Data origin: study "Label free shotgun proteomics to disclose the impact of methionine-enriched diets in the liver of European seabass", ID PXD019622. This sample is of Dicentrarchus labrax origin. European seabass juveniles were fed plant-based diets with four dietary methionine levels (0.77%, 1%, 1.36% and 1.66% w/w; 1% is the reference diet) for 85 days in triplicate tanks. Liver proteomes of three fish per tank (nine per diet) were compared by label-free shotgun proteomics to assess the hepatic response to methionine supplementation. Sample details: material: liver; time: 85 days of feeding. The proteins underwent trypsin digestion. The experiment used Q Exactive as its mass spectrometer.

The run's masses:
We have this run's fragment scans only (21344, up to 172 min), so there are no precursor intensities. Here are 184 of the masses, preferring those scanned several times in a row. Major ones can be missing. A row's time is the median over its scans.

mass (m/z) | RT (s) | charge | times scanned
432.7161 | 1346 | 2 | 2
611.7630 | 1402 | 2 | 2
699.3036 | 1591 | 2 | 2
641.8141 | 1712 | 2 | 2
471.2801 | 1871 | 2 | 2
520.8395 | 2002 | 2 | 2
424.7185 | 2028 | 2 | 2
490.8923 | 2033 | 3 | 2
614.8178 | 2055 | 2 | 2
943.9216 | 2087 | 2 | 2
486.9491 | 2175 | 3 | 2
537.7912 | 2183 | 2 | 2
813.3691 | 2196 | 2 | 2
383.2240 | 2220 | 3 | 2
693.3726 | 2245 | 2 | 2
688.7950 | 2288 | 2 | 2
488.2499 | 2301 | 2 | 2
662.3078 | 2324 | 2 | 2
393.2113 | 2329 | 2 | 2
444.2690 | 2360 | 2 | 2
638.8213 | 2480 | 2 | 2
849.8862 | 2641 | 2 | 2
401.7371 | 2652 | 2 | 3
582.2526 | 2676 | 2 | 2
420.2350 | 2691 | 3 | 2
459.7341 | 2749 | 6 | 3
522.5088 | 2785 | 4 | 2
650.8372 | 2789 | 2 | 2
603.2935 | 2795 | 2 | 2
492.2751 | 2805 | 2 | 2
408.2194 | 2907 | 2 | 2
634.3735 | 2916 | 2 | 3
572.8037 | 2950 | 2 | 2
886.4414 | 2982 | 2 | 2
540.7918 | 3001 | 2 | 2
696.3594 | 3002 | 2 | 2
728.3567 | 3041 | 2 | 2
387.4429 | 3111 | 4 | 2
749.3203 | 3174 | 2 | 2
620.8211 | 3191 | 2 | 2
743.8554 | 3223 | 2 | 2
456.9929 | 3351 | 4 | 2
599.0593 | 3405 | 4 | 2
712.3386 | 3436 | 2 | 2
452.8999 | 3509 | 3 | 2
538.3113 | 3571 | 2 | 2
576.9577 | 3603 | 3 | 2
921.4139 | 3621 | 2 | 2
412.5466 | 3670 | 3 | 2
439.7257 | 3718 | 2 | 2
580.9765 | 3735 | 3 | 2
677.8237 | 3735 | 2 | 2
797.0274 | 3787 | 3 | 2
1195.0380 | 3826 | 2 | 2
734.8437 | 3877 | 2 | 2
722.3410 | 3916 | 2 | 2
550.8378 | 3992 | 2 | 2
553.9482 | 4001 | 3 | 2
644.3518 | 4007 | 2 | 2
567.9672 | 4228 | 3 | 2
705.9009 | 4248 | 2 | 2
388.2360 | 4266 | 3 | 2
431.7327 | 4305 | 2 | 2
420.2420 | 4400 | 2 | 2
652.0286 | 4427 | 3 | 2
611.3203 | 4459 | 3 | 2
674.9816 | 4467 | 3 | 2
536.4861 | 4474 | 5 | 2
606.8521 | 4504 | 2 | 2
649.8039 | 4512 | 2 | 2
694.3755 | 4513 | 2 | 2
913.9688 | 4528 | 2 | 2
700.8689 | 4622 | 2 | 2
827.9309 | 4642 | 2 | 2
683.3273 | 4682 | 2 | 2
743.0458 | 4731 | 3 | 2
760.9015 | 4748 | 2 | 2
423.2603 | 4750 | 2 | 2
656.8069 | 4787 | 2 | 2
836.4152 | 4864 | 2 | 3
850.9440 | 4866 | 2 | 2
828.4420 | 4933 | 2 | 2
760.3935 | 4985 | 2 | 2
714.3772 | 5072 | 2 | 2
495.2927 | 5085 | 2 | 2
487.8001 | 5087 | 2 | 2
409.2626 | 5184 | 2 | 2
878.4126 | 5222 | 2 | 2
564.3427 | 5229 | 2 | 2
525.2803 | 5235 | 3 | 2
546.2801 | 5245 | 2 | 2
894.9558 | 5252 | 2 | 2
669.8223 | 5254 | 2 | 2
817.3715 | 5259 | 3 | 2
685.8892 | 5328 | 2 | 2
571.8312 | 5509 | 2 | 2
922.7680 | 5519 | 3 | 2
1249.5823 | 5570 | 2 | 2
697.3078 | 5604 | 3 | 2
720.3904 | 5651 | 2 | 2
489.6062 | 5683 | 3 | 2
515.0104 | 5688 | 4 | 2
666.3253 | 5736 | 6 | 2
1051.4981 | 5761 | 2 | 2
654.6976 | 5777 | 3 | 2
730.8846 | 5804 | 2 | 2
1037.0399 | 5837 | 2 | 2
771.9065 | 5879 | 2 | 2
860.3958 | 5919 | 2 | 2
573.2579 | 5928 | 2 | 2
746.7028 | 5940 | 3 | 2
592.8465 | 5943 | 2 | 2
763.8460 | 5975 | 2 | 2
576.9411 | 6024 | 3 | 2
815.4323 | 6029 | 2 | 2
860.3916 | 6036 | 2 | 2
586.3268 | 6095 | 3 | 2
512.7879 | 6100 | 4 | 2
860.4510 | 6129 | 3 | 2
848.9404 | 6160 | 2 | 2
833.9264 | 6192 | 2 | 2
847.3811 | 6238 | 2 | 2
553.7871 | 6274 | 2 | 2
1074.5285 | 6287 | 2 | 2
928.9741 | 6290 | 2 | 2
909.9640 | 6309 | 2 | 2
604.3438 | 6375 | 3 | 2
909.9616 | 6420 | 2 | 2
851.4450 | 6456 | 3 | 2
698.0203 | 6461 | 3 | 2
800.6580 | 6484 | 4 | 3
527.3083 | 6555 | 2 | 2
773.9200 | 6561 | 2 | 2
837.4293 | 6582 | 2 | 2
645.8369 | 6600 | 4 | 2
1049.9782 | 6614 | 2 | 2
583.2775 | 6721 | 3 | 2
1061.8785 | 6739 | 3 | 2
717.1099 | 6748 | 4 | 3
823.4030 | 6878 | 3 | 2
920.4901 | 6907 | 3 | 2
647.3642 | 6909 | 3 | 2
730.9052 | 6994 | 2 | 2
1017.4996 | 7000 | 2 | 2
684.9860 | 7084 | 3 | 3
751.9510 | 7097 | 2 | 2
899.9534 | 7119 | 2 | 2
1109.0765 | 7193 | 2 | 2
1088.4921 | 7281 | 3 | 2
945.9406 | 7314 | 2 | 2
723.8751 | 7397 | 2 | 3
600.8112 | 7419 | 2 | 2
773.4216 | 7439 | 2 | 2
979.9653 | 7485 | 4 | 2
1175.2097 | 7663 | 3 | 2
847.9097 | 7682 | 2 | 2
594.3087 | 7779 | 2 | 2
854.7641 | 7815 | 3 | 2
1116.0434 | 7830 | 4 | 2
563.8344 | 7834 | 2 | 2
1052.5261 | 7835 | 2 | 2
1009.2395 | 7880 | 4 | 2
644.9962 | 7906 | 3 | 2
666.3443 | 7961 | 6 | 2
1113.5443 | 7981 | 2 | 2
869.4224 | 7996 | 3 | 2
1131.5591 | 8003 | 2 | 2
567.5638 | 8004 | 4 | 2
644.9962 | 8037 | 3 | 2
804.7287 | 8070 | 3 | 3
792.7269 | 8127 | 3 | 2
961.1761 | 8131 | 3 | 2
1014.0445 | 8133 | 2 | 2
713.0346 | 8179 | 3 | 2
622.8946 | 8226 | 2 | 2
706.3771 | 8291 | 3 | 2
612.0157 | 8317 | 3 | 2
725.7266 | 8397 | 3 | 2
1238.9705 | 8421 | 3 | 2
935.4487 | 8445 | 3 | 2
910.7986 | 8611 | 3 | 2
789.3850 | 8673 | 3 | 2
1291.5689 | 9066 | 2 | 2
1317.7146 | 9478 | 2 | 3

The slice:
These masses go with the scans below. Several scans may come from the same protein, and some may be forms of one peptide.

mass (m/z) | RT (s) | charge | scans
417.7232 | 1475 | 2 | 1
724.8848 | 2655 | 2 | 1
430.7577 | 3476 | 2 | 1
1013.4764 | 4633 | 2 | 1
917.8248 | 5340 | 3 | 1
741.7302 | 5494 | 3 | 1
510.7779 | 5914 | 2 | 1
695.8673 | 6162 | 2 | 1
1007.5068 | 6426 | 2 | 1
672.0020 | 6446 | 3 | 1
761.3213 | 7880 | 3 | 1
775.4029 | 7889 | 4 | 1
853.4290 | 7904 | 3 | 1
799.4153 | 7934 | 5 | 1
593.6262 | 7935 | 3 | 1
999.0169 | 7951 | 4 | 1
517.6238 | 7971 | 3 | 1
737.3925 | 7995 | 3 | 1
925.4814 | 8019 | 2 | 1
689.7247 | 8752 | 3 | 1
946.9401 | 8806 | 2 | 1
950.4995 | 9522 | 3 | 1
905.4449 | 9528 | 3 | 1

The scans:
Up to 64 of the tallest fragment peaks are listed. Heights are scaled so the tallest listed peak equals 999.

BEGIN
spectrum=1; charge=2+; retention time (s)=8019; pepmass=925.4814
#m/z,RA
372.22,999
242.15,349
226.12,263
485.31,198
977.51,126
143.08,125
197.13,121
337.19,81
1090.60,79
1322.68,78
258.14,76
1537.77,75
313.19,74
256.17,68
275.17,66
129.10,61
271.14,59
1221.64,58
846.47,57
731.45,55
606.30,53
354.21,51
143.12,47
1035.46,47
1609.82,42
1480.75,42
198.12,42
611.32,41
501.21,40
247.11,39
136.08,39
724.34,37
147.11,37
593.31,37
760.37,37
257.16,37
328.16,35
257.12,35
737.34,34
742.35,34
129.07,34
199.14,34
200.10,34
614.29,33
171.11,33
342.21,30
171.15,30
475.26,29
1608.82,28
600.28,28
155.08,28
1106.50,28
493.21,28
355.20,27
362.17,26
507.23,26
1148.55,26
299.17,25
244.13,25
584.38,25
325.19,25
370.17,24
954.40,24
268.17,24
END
Ion assignments:
372.22: y3
242.15: b3
226.12: int. PQ
485.31: y4
977.51: y8
143.08: b2
1090.60: y9
1322.68: y11
258.14: y2-NH3
1537.77: y14
313.19: b4
275.17: y2
129.10: y1-H2O
1221.64: y10
846.47: y7
731.45: y6
354.21: y3-H2O
143.12: int. AV-CO
1609.82: y15 13C
1480.75: y13
198.12: int. PQ-CO
147.11: y1
760.37: b9
257.16: y2-H2O
742.35: b9-H2O
129.07: int. AG
171.11: int. AV
475.26: int. DFVI
1608.82: y15
493.21: int. MDFV
355.20: y3-NH3
362.17: int. DFV
507.23: int. IMDF
299.17: int. AVAG
584.38: y5
Peptide: AAVAGGTTMIMDFVIPQK (99%)

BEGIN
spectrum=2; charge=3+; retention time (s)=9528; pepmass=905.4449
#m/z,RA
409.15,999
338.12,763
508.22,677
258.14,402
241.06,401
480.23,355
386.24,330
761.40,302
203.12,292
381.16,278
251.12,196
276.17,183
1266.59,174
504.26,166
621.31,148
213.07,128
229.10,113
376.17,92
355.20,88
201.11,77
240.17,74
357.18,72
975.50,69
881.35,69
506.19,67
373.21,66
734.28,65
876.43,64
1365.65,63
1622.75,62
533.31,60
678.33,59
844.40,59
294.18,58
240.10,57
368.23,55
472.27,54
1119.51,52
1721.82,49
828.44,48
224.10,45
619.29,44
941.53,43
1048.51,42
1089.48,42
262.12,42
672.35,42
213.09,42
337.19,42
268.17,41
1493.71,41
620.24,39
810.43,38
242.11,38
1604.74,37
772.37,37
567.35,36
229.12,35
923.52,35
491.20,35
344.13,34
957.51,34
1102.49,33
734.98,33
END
Ion assignments:
409.15: b4
338.12: b3
508.22: b5
258.14: y3
241.06: b2
480.23: a5
386.24: y4
761.40: y7
381.16: a4
276.17: int. FK
1266.59: y11
504.26: int. PMFK
621.31: b6
213.07: a2
229.10: int. PM
376.17: int. PMF
201.11: int. PM-CO
357.18: int. VEQ
975.50: b10-H2O
506.19: int. FNED
373.21: int. IGTT
876.43: y8
1365.65: y12
1622.75: y14
533.31: y5
678.33: b7
368.23: y4-H2O
1119.51: y10
1721.82: y15
262.12: int. FN
672.35: int. PMFKPA
213.09: int. DP
268.17: int. PAV
1493.71: y13
1604.74: y14-H2O
229.12: int. VE
491.20: int. DPMF
344.13: int. DPM
1102.49: y10-NH3
Peptide: C(pyrocam)PPAVIGTTLVEQVFNEDPMFKPAA (75%) or other (25%)

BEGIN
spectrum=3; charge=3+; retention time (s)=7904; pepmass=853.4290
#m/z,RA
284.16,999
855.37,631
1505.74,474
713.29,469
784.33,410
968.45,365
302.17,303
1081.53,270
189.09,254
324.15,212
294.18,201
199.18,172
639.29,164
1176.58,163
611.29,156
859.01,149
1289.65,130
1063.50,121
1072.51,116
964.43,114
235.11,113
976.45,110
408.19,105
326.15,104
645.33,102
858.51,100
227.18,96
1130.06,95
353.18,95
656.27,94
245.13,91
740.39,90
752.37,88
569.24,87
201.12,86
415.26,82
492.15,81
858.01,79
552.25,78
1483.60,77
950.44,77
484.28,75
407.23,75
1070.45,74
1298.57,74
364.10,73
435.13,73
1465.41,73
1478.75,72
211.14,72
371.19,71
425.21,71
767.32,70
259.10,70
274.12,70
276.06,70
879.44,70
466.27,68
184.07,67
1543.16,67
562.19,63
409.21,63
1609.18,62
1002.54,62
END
Ion assignments:
284.16: b3-H2O
855.37: y8
1505.74: y14
713.29: y6
784.33: y7
968.45: y9
302.17: b3
1081.53: y10
189.09: b2
324.15: int. WH
294.18: y2
199.18: int. IL-CO
1072.51: y19++
326.15: int. PNN
227.18: int. IL
656.27: y5
569.24: y4
201.12: int. LS
415.26: b4
552.25: int. LDWH
950.44: y9-H2O
484.28: b5-H2O
425.21: int. PNNV
276.06: int. C(cam)D
409.21: y3
Peptide: STILSLDWHPNNVLLAAGSC(cam)DFK (99%)

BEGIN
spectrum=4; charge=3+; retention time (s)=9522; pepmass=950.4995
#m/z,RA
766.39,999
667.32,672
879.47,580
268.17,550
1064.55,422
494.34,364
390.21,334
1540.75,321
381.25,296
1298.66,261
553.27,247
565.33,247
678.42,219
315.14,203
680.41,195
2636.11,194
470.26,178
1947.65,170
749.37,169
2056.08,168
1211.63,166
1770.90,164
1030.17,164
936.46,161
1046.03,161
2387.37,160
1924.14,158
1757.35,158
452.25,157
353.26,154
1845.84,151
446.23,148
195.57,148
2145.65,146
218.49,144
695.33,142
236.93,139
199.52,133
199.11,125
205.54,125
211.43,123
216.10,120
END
Ion assignments:
766.39: y6
667.32: y5
879.47: y7
268.17: int. PAV
1064.55: y9
494.34: int. PAVLL
390.21: y3
1540.75: y13
381.25: int. PAVL
1298.66: y11
553.27: y4
565.33: b6-H2O
678.42: b7-H2O
315.14: int. WQ
680.41: int. PAVLLW
470.26: b5
1211.63: y10
452.25: b5-H2O
199.11: int. TP
216.10: int. QS
Peptide: TTPAVLLWQWINQSFNAIVNYTNR (90%)

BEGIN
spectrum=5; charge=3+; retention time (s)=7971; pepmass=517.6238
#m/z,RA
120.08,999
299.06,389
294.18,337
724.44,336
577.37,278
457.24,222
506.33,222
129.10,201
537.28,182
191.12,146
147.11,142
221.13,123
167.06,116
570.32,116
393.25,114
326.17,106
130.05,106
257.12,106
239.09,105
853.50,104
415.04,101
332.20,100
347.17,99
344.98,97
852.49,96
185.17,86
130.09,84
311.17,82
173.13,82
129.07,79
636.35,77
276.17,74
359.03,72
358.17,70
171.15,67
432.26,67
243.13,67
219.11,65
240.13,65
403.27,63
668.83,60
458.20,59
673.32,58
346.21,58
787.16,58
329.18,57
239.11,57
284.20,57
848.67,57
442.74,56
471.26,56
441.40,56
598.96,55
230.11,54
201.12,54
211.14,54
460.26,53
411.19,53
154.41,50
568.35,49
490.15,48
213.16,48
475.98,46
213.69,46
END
Ion assignments:
120.08: imm F
294.18: y2
724.44: y6
577.37: y5
457.24: b4
506.33: y4
129.10: y1-H2O
191.12: int. AF-CO
147.11: y1
570.32: b5
393.25: y3
257.12: int. QQ
853.50: y8 13C
332.20: int. FAL
347.17: int. GAFA
852.49: y8
185.17: int. LV-CO
130.09: y1-NH3
311.17: b3-H2O
173.13: a2
129.07: int. GA
276.17: y2-H2O
358.17: int. TQQ
243.13: int. LE
219.11: int. AF
329.18: b3
284.20: int. ALV
230.11: int. TQ
201.12: b2
213.16: int. LV
Peptide: VTQQLEGAFALVFK (99%)

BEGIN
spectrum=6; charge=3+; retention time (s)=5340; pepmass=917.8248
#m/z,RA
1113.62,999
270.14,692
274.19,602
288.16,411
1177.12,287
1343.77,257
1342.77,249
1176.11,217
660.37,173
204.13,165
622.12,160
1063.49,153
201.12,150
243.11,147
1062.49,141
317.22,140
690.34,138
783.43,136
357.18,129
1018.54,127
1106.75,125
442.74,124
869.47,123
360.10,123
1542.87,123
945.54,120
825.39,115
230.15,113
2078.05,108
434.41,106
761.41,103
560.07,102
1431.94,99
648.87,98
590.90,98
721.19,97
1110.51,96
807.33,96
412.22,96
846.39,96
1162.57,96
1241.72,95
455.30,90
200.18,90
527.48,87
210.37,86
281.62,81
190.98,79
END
Ion assignments:
1113.62: y11
270.14: b3-H2O
274.19: y2
288.16: b3
1343.77: y13 13C
1342.77: y13
1176.11: y22++
660.37: y6
201.12: int. SI
243.11: int. QN
945.54: y9
230.15: int. TK
761.41: y7
1241.72: y12
Peptide: SSIISTQNQYSTVTKPAALTGTLDVR (90%)

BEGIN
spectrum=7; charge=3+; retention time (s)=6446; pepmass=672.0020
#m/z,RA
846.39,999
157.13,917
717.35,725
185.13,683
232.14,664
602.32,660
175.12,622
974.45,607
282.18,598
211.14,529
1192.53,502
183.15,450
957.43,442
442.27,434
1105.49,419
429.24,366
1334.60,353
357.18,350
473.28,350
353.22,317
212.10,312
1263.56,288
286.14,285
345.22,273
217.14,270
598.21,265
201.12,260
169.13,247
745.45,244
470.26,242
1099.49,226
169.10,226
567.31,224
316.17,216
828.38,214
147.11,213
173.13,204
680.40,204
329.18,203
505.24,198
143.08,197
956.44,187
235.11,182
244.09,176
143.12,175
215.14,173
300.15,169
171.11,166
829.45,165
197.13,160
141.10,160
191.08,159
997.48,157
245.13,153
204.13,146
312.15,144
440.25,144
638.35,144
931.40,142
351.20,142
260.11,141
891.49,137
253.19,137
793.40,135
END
Ion assignments:
846.39: y7
157.13: a2
717.35: y6
185.13: b2
232.14: y2
602.32: y5
175.12: y1
974.45: y8
282.18: int. PLA
211.14: int. LP
1192.53: y10
183.15: int. LP-CO
957.43: y8-NH3
442.27: a5
1105.49: y9
1334.60: y12
357.18: b4
473.28: y4
353.22: int. PLAA
1263.56: y11
286.14: int. DGL
345.22: y3
470.26: b5
567.31: b6
828.38: y7-H2O
680.40: b7
329.18: a4
143.08: int. AA
956.44: y8-H2O
244.09: int. ADG
143.12: int. GL-CO
300.15: b3
171.11: int. GL
440.25: int. PLAAS
260.11: int. MQ
891.49: b10-H2O
Peptide: LADGLPLAASMQEDEQLGR (99%)

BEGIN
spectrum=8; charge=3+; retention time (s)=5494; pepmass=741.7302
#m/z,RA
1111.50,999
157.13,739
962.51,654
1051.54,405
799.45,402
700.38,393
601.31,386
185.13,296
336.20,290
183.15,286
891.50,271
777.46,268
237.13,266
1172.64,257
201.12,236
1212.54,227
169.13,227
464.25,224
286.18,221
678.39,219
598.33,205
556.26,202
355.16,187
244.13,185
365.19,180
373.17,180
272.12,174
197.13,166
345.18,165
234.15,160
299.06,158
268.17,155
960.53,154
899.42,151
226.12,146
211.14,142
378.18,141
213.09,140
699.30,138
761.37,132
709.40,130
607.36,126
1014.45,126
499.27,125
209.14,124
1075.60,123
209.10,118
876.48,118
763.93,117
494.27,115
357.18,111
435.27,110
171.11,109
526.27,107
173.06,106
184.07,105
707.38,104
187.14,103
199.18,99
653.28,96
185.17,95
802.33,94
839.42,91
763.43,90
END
Ion assignments:
157.13: a2
962.51: y8
1051.54: b10
799.45: y7
700.38: y6
601.31: y5
185.13: b2
336.20: int. VVH
183.15: int. PL-CO
891.50: b9
777.46: b8
237.13: int. VH
1172.64: y10
464.25: y4
286.18: b3
678.39: b7
365.19: y3
234.15: y2
268.17: b3-H2O
211.14: int. PL
709.40: int. PLYVVH
607.36: b6
499.27: int. YVVH
209.14: int. VH-CO
1075.60: y9
209.10: int. AH
435.27: int. VVHV
171.11: int. AV
526.27: b10++
Peptide: AITIAHAVNC(cam)PLYVVHVMSK (99%)

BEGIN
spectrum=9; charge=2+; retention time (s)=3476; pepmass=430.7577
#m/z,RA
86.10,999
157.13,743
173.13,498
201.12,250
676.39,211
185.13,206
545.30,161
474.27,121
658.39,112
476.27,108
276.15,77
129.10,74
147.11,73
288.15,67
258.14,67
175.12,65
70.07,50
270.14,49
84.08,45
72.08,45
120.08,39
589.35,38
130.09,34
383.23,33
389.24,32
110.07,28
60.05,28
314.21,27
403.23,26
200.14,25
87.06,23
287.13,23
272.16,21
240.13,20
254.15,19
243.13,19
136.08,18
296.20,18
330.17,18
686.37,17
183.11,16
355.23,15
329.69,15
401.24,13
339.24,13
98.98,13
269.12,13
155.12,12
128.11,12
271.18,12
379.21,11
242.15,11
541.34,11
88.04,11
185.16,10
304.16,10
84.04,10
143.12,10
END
Ion assignments:
86.10: imm L/I
157.13: a2
173.13: int. LS-CO
201.12: int. LS
676.39: y6
185.13: b2
476.27: y4
276.15: y2
129.10: y1-H2O
147.11: y1
288.15: int. SLS
258.14: y2-H2O
270.14: int. SLS-H2O
84.08: imm K-NH3
589.35: y5
130.09: y1-NH3
389.24: y3
60.05: imm S
314.21: int. LSL
272.16: b3
254.15: b3-H2O
243.13: int. LE
296.20: int. LSL-H2O
330.17: int. SLE
183.11: int. LS-H2O
329.69: y6-H2O++
401.24: int. LSLS
84.04: imm E-H2O
Peptide: ALSLSLEK (99%)

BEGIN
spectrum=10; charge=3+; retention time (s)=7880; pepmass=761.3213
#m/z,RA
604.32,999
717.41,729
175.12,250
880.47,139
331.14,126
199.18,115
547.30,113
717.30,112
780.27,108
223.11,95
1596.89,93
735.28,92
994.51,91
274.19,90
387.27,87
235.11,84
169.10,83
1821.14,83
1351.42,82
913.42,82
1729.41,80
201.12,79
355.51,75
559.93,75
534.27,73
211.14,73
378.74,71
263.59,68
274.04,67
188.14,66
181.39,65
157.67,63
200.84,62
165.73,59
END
Ion assignments: -
Peptide: unknown

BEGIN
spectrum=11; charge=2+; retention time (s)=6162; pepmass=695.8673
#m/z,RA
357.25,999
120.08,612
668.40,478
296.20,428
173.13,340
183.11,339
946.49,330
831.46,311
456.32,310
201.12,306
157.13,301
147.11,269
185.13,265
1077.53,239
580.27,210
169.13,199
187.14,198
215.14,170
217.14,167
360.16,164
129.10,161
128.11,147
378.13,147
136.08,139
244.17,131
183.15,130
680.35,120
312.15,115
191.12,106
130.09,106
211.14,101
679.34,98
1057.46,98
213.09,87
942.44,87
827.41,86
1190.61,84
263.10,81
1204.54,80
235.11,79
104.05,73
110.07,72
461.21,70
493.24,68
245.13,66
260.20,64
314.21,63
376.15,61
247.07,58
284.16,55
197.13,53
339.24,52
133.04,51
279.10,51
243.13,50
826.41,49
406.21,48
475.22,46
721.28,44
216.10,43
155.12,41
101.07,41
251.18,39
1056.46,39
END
Ion assignments:
357.25: y3
668.40: y6
296.20: b3-H2O
173.13: a2
183.11: b2-H2O
946.49: y8
831.46: y7
456.32: y4
201.12: b2
147.11: y1
1077.53: y9
169.13: int. VP-CO
187.14: int. TL-CO
215.14: int. TL
217.14: int. LM-CO
360.16: int. LMD
129.10: y1-H2O
136.08: imm Y
183.15: int. PL-CO
312.15: int. PDV
130.09: y1-NH3
211.14: int. PL
213.09: int. PD
1190.61: y10
104.05: imm M
461.21: int. TLMD
245.13: int. LM
260.20: y2
314.21: b3
376.15: int. DYP
247.07: int. MD
197.13: int. VP
339.24: y3-H2O
279.10: int. DY
475.22: int. YPDV
Peptide: VTLMDYPDVPLK (99%)

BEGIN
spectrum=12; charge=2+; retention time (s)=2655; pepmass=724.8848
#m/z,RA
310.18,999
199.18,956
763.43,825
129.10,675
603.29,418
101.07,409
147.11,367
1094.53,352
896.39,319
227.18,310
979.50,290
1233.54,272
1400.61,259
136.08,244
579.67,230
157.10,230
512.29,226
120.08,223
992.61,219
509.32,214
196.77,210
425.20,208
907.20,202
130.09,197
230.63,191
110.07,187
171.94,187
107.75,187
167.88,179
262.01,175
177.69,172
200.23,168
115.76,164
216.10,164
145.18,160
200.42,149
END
Ion assignments:
310.18: y2
199.18: a2
763.43: y6
129.10: y1-H2O
603.29: y10-NH3++
101.07: imm Q
147.11: y1
1094.53: y9
227.18: b2
979.50: y8
136.08: imm Y
425.20: y3
130.09: y1-NH3
Peptide: ILQDDTPIKDYK (99%)

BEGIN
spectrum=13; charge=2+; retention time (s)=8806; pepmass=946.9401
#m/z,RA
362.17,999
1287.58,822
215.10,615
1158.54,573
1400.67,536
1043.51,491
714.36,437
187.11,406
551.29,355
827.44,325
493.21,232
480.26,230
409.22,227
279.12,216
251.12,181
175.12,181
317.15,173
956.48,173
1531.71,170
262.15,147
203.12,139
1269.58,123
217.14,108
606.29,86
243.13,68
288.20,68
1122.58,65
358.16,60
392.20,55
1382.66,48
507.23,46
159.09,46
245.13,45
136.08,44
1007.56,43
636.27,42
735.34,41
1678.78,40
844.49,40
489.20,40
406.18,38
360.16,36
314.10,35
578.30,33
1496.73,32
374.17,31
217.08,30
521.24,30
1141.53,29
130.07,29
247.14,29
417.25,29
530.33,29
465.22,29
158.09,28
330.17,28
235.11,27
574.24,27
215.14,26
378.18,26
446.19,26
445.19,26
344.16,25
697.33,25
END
Ion assignments:
362.17: b3
1287.58: y11
215.10: b2
1158.54: y10
1400.67: y12
1043.51: y9
714.36: y6
187.11: a2
551.29: y5
827.44: y7
493.21: b4
480.26: y4
409.22: y3
279.12: int. FM
251.12: int. FM-CO
175.12: y1
956.48: y8
1531.71: y13
262.15: y2
1269.58: y11-H2O
217.14: int. ML-CO
606.29: b5
243.13: int. LE
358.16: int. LED
392.20: int. FML
1382.66: y12-H2O
245.13: int. ML
136.08: imm Y
735.34: b6
1678.78: y14
489.20: int. MLED
578.30: a5
374.17: int. MLE
217.08: int. SE
521.24: int. FMLE
247.14: int. VF
465.22: a4
158.09: y1-NH3
330.17: int. SEL
235.11: int. YA
215.14: int. LE-CO
378.18: int. VFM
445.19: int. LEDS
344.16: b3-H2O
697.33: y6-NH3
Peptide: DVFMLEDSELYAAFSR (99%)

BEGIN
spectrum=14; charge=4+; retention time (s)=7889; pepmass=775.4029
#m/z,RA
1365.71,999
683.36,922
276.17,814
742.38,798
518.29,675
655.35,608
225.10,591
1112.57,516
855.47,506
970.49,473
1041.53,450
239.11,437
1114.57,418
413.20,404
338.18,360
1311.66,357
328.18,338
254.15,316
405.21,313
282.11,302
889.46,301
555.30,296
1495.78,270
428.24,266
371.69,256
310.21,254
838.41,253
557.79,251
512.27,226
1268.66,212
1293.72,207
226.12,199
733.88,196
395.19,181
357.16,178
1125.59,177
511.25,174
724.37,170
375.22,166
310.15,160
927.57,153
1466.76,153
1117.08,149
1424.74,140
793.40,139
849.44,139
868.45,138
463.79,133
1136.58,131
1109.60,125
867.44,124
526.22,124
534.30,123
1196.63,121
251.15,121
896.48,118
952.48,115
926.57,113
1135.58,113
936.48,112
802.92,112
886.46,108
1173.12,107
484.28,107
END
Ion assignments:
1365.71: y13
683.36: y13++
276.17: y2
742.38: y6
518.29: y4
655.35: y5
225.10: int. SH
1112.57: y10
855.47: y7
970.49: y8
1041.53: y9
239.11: int. HT
413.20: b4
338.18: int. SHL
1311.66: b12
328.18: y5++
254.15: int. PGV
405.21: y3
282.11: b3-H2O
1495.78: b14
428.24: y7++
371.69: y6++
310.21: int. PLV
512.27: b5
1268.66: y12
733.88: y14++
395.19: b4-H2O
1125.59: y21++
511.25: int. PGVAAD
724.37: y6-H2O
310.15: int. AHT
1466.76: y14
1424.74: b13
793.40: y15-H2O++
849.44: b8
867.44: b16++
534.30: int. PLVSH
1196.63: b11
251.15: int. HL
952.48: y8-H2O
936.48: b9
1173.12: y22-H2O++
484.28: a5
Peptide: N(deam)SPLVSHLSLFDIAHTPGVAADLSHIETR (98%)

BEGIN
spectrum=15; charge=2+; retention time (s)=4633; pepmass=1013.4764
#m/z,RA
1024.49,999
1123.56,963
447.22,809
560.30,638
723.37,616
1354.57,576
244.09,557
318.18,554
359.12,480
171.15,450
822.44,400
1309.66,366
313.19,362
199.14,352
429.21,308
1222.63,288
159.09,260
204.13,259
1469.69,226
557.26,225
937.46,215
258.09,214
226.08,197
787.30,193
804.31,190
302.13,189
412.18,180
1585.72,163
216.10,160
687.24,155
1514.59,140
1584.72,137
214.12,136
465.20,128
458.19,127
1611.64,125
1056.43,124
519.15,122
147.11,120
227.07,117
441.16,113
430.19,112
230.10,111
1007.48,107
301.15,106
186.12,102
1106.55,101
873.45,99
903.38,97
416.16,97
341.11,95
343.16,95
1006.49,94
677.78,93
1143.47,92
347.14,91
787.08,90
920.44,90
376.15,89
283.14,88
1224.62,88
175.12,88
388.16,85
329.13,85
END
Ion assignments:
1024.49: y9
1123.56: y10
447.22: y4
560.30: y5
723.37: y6
244.09: int. NE
318.18: y3
359.12: int. NED
171.15: a2
822.44: y7
1309.66: y12
313.19: b3
199.14: b2
429.21: y4-H2O
1222.63: y11
204.13: y2
1469.69: y13
557.26: b5
937.46: y8
226.08: int. NE-H2O
787.30: b7-NH3
804.31: b7
302.13: int. VSD
1585.72: y14 13C
216.10: int. NE-CO
1584.72: y14
214.12: int. VN
465.20: int. SDVY
458.19: int. VNED
519.15: int. NEDC(cam)
147.11: y1
430.19: y4-NH3
1007.48: y9-NH3
301.15: y3-NH3
186.12: y2-H2O
1106.55: y10-NH3
903.38: b8
341.11: int. NED-H2O
343.16: int. VNE
1006.49: y9-H2O
347.14: int. C(cam)SV
920.44: y8-NH3
329.13: int. C(cam)SV-H2O
Peptide: VVNEDC(cam)SVVSDVYIENGK (99%)

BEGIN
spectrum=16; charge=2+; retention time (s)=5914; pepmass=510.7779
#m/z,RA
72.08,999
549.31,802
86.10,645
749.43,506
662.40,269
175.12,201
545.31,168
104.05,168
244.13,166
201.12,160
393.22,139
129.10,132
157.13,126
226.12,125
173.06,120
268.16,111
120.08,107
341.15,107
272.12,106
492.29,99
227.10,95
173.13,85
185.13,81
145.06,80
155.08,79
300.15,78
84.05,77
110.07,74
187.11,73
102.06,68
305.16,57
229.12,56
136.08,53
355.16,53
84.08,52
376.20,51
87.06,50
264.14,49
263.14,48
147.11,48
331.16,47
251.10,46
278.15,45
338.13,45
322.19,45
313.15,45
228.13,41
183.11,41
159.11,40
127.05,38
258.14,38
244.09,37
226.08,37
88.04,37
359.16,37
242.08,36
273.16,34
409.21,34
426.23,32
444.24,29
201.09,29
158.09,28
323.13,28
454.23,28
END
Ion assignments:
72.08: imm V
549.31: y5
86.10: imm L/I
749.43: y7
662.40: y6
175.12: y1
244.13: a3
201.12: int. SL
393.22: y3
173.06: b2
120.08: imm F
341.15: b4-H2O
272.12: b3
492.29: y4
173.13: int. SL-CO
145.06: a2
187.11: int. VS
305.16: y2-NH3
376.20: y3-NH3
331.16: a4
322.19: y2
228.13: int. GVA
183.11: int. SL-H2O
159.11: int. VS-CO
258.14: int. SLG
88.04: a1
359.16: b4
158.09: y1-NH3
454.23: b5-H2O
Peptide: N(deam)GVSLGVAFR (99%)

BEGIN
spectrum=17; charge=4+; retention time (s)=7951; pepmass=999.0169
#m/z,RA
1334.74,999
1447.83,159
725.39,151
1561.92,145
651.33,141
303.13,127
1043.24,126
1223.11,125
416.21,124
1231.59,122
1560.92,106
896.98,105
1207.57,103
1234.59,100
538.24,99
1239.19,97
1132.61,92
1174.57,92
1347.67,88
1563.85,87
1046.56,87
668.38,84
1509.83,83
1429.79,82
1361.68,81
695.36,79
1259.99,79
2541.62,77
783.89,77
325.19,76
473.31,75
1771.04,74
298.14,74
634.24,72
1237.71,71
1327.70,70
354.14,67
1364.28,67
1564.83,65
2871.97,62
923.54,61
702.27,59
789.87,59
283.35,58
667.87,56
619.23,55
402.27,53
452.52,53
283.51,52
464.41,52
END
Ion assignments:
1334.74: y13
1447.83: y14
725.39: y7
1561.92: y15 13C
651.33: int. PTAMHI
303.13: b3
1560.92: y15
538.24: int. PTAMH
1563.85: y30++
668.38: y13++ 13C
1259.99: y36+++
473.31: y5
1237.71: y12
702.27: b7-H2O
667.87: y13++
619.23: b6
402.27: y4
Peptide: SQSSNDTFPTAMHIAAATEVHHVLLPGLQTLHDALAAK (90%)

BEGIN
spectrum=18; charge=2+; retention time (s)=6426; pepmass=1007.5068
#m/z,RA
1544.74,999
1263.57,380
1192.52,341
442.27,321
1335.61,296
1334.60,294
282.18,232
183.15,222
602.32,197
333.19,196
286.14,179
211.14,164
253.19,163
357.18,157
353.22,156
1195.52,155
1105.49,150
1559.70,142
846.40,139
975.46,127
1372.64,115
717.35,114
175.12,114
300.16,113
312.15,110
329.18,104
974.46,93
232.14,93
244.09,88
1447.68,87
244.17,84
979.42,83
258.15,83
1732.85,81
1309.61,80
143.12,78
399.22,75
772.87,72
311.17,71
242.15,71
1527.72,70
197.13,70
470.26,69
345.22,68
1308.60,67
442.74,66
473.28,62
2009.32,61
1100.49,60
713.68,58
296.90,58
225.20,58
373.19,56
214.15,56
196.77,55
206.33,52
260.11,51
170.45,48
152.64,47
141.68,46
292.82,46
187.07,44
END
The same neutral mass as scan 7, in a different charge state and at about the same time. The peaks in common include that scan's y5, y6, y7, y8, y9, y10, y11 and y12.
Ion assignments:
1544.74: y14
1263.57: y11
1192.52: y10
442.27: a5
1335.61: y12 13C
1334.60: y12
282.18: int. PLA
183.15: int. LP-CO
602.32: y5
286.14: int. DGL
211.14: int. LP
357.18: b4
353.22: int. PLAA
1105.49: y9
846.40: y7
717.35: y6
175.12: y1
300.16: b3
329.18: a4
974.46: y8
232.14: y2
244.09: int. ADG
1447.68: y13
772.87: y14++
242.15: int. QL
1527.72: y14-NH3
470.26: b5
345.22: y3
473.28: y4
214.15: int. QL-CO
260.11: int. MQ
187.07: int. AD
Peptide: LADGLPLAASMQEDEQLGR (90%)

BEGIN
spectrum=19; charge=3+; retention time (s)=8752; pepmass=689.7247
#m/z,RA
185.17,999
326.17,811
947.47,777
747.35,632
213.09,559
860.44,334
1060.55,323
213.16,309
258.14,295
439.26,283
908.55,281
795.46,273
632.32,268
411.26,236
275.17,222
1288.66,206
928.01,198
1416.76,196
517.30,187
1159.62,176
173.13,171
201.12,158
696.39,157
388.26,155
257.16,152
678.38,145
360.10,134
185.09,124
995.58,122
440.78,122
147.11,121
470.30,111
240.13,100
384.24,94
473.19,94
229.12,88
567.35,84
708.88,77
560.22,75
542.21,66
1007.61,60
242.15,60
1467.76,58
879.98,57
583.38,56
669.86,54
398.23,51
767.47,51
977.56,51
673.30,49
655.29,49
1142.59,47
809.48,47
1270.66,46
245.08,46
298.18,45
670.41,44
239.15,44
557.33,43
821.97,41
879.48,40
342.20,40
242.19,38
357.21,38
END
Ion assignments:
185.17: a2
326.17: int. LPD
947.47: y8
747.35: y6
213.09: int. PD
860.44: y7
1060.55: y9
213.16: b2
258.14: y2-NH3
439.26: int. LPDL
908.55: b8
632.32: y5
275.17: y2
1288.66: y11
928.01: y16++
1416.76: y12
517.30: y4
1159.62: y10
173.13: int. LS-CO
201.12: int. LS
696.39: int. PDLIKE
388.26: y3
257.16: y2-H2O
360.10: int. DDE
185.09: int. PD-CO
147.11: y1
470.30: int. DLIK
473.19: int. LDDE
229.12: int. DL
567.35: int. PDLIK
708.88: y12++
1007.61: b9
242.15: int. IQ
879.98: y15++ 13C
1142.59: y10-NH3
1270.66: y11-H2O
245.08: int. DE
821.97: y14++
879.48: y15++
342.20: int. DLI
242.19: int. IK
357.21: int. KEV
Peptide: VLPDLIKEVLSLDDEIQK (99%)

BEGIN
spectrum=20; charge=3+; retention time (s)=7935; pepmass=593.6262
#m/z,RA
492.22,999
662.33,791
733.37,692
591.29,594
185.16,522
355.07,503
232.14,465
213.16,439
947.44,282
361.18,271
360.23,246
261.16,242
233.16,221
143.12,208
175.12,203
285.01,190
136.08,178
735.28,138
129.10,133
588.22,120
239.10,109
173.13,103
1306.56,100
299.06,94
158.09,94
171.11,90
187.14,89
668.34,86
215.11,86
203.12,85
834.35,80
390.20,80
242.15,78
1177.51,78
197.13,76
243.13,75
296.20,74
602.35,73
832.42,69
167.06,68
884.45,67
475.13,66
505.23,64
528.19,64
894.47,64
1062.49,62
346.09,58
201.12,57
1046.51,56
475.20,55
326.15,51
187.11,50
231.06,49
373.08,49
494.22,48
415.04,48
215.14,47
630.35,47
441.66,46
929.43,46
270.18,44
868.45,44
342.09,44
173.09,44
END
Ion assignments:
492.22: y4
662.33: y6
733.37: y7
591.29: y5
185.16: a2
232.14: y2
213.16: b2
947.44: b8
361.18: y3
360.23: b3
261.16: int. IF
233.16: int. IF-CO
143.12: int. VA-CO
175.12: y1
1306.56: y12
158.09: y1-NH3
171.11: int. VA
215.11: y2-NH3
390.20: int. FLE
242.15: int. VAA
1177.51: y11
243.13: int. LE
602.35: b5
475.13: int. EDDD
505.23: int. FLED
1062.49: y10
346.09: int. DDD
1046.51: b9
475.20: y4-NH3
231.06: int. DD
215.14: int. LE-CO
929.43: b8-H2O
Peptide: VIFLEDDDVAAVMEGR (99%)

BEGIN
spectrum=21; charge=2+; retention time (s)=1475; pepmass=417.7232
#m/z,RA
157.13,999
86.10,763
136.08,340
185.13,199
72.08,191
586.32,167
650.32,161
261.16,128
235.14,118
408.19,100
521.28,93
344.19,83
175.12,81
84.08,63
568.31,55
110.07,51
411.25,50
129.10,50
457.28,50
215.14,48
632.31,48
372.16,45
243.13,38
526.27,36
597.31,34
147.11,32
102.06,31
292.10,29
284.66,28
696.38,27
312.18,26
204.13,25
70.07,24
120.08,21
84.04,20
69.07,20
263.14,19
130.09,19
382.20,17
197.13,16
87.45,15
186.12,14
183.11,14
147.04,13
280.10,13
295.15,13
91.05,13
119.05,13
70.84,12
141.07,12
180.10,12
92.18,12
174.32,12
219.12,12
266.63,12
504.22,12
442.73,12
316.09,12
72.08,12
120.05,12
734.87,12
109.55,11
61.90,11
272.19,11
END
Ion assignments:
157.13: a2
86.10: imm L/I
185.13: b2
586.32: y6-CH4SO
650.32: y6
261.16: y3
408.19: y4
521.28: y5
344.19: y4-CH4SO
84.08: imm K-NH3
129.10: y1-H2O
457.28: y5-CH4SO
215.14: int. IE-CO
632.31: y6-H2O
243.13: int. IE
147.11: y1
102.06: imm E
204.13: y2
84.04: imm E-H2O
130.09: y1-NH3
382.20: y7++
186.12: y2-H2O
Peptide: AIEIM(ox)GGK (99%)

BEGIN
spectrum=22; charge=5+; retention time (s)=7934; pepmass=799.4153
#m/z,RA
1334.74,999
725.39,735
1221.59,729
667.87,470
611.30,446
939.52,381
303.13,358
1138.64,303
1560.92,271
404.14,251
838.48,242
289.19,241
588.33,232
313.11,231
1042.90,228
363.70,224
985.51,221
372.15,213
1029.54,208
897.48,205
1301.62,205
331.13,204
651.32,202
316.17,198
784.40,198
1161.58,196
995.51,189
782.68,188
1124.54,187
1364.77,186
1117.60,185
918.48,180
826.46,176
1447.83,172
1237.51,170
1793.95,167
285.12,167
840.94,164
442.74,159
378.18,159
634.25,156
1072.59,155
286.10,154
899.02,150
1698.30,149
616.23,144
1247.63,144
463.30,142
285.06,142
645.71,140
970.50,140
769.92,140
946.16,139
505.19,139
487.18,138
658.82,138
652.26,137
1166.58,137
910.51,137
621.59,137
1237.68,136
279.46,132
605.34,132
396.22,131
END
The same neutral mass as scan 17, at another charge and at about the same time. The peaks in common include that scan's b3, y7, y12, y13, y13++, y14 and y15.
Ion assignments:
1334.74: y13
725.39: y7
667.87: y13++
939.52: y9
303.13: b3
1560.92: y15
404.14: int. SSND
838.48: y8
289.19: y3
588.33: y6
313.11: int. NDT-H2O
1042.90: y30+++
372.15: b4-H2O
331.13: int. NDT
651.32: int. PTAMHI
1447.83: y14
285.12: b3-H2O
286.10: b3-NH3
899.02: y17++
463.30: int. HVLL
487.18: b5-NH3
1237.68: y12
396.22: int. PGLQ
Peptide: SQSSNDTFPTAMHIAAATEVHHVLLPGLQTLHDALAAK (90%)

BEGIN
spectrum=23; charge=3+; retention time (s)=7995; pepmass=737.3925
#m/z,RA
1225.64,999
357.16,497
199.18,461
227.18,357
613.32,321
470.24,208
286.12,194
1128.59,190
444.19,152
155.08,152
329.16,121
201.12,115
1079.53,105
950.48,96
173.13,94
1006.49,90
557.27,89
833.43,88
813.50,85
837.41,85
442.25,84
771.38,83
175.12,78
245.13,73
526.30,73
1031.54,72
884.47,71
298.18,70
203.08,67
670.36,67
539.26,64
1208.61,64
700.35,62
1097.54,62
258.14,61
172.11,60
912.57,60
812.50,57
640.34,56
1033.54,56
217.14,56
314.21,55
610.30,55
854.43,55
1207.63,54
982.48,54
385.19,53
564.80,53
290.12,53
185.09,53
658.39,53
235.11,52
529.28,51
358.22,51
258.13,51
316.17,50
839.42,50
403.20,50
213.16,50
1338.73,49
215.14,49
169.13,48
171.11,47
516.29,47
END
Ion assignments:
1225.64: y10
357.16: int. PGMA
199.18: a2
227.18: b2
613.32: y10++
470.24: int. PGMAI
286.12: int. PGM
1128.59: y9
155.08: int. PG
771.38: y6
245.13: int. LM
526.30: y4
1031.54: y8
884.47: y7
203.08: int. MA
670.36: b7
1208.61: y10-NH3
700.35: int. PPFLMN
258.14: y2-H2O
640.34: y5
217.14: int. LM-CO
854.43: b9-H2O
1207.63: y10-H2O
564.80: y9++
290.12: int. MAS
185.09: int. SP
358.22: b3
316.17: int. LMA
839.42: y15-NH3++
403.20: int. LMAS
1338.73: y11
516.29: b5
Peptide: ILMASPGMAIPPFLMNHLEK (99%)

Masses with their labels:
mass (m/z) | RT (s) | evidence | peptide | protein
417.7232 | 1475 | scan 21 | AIEIM(ox)GGK | Fumarate hydratase, mitochondrial (A0A8P4K5Y6)
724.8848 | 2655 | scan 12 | ILQDDTPIKDYK | rad23aa
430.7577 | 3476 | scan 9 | ALSLSLEK | Cystatin fetuin-B-type domain-containing protein (A0A8P4G3X5)
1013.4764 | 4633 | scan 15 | VVNEDC(cam)SVVSDVYIENGK | Dihydropyrimidinase (A0A8C4F8V0)
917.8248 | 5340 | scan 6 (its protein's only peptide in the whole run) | SSIISTQNQYSTVTKPAALTGTLDVR | protein kinase C (A0A8P4JZ85) (rests on one peptide)
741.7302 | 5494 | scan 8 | AITIAHAVNC(cam)PLYVVHVMSK | Dihydropyrimidinase (A0A8C4F8V0)
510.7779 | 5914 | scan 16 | N(deam)GVSLGVAFR | hnrnpul1
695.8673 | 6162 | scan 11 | VTLMDYPDVPLK | Alpha-L-fucosidase (A0A8P4KK27)
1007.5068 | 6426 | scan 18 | LADGLPLAASMQEDEQLGR | sec22bb
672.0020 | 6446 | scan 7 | LADGLPLAASMQEDEQLGR | sec22bb
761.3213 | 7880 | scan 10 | unknown | -
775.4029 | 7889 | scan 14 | N(deam)SPLVSHLSLFDIAHTPGVAADLSHIETR | Malate dehydrogenase (A0A8C4I617)
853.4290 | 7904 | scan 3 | STILSLDWHPNNVLLAAGSC(cam)DFK | Actin-related protein 2/3 complex subunit (A0A8C4H733)
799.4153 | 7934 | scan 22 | SQSSNDTFPTAMHIAAATEVHHVLLPGLQTLHDALAAK | Fumarate hydratase, mitochondrial (A0A8P4K5Y6)
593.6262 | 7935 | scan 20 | VIFLEDDDVAAVMEGR | glutamine--fructose-6-phosphate transaminase (isomerizing) (A0A8P4K3S6)
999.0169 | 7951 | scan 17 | SQSSNDTFPTAMHIAAATEVHHVLLPGLQTLHDALAAK | Fumarate hydratase, mitochondrial (A0A8P4K5Y6)
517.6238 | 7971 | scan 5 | VTQQLEGAFALVFK | glutamine--fructose-6-phosphate transaminase (isomerizing) (A0A8P4K3S6)
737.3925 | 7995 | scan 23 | ILMASPGMAIPPFLMNHLEK | sfxn1
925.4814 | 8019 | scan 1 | AAVAGGTTMIMDFVIPQK | Dihydropyrimidinase (A0A8C4F8V0)
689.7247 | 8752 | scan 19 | VLPDLIKEVLSLDDEIQK | glutamine--fructose-6-phosphate transaminase (isomerizing) (A0A8P4K3S6)
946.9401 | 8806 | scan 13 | DVFMLEDSELYAAFSR | Dihydropyrimidinase (A0A8C4F8V0)
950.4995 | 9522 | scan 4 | TTPAVLLWQWINQSFNAIVNYTNR | sfxn1
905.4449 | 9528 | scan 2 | C(pyrocam)PPAVIGTTLVEQVFNEDPMFKPAA (uncertain) | Cystatin fetuin-B-type domain-containing protein (A0A8P4G3X5), if the peptide is right

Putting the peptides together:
- Scans 1, 8, 13 and 15: 4 peptides of Dihydropyrimidinase (A0A8C4F8V0). These scans cover residues 14-31, 85-102, 162-177 and 229-248 of its 528 residues.
- Scans 4 and 23: 2 peptides of Sidoreflexin (sfxn1, A0A8C4H7X4). These scans cover residues 148-171 and 269-288 of its 357 residues.
- Scans 5, 19 and 20: 3 peptides of glutamine--fructose-6-phosphate transaminase (isomerizing) (A0A8P4K3S6). These scans cover residues 177-190, 297-312 and 536-553 of its 705 residues.
- Scans 17, 21 and 22: 2 peptides of Fumarate hydratase, mitochondrial (fh, A0A8P4K5Y6). These scans cover residues 150-157 and 173-210 of its 499 residues.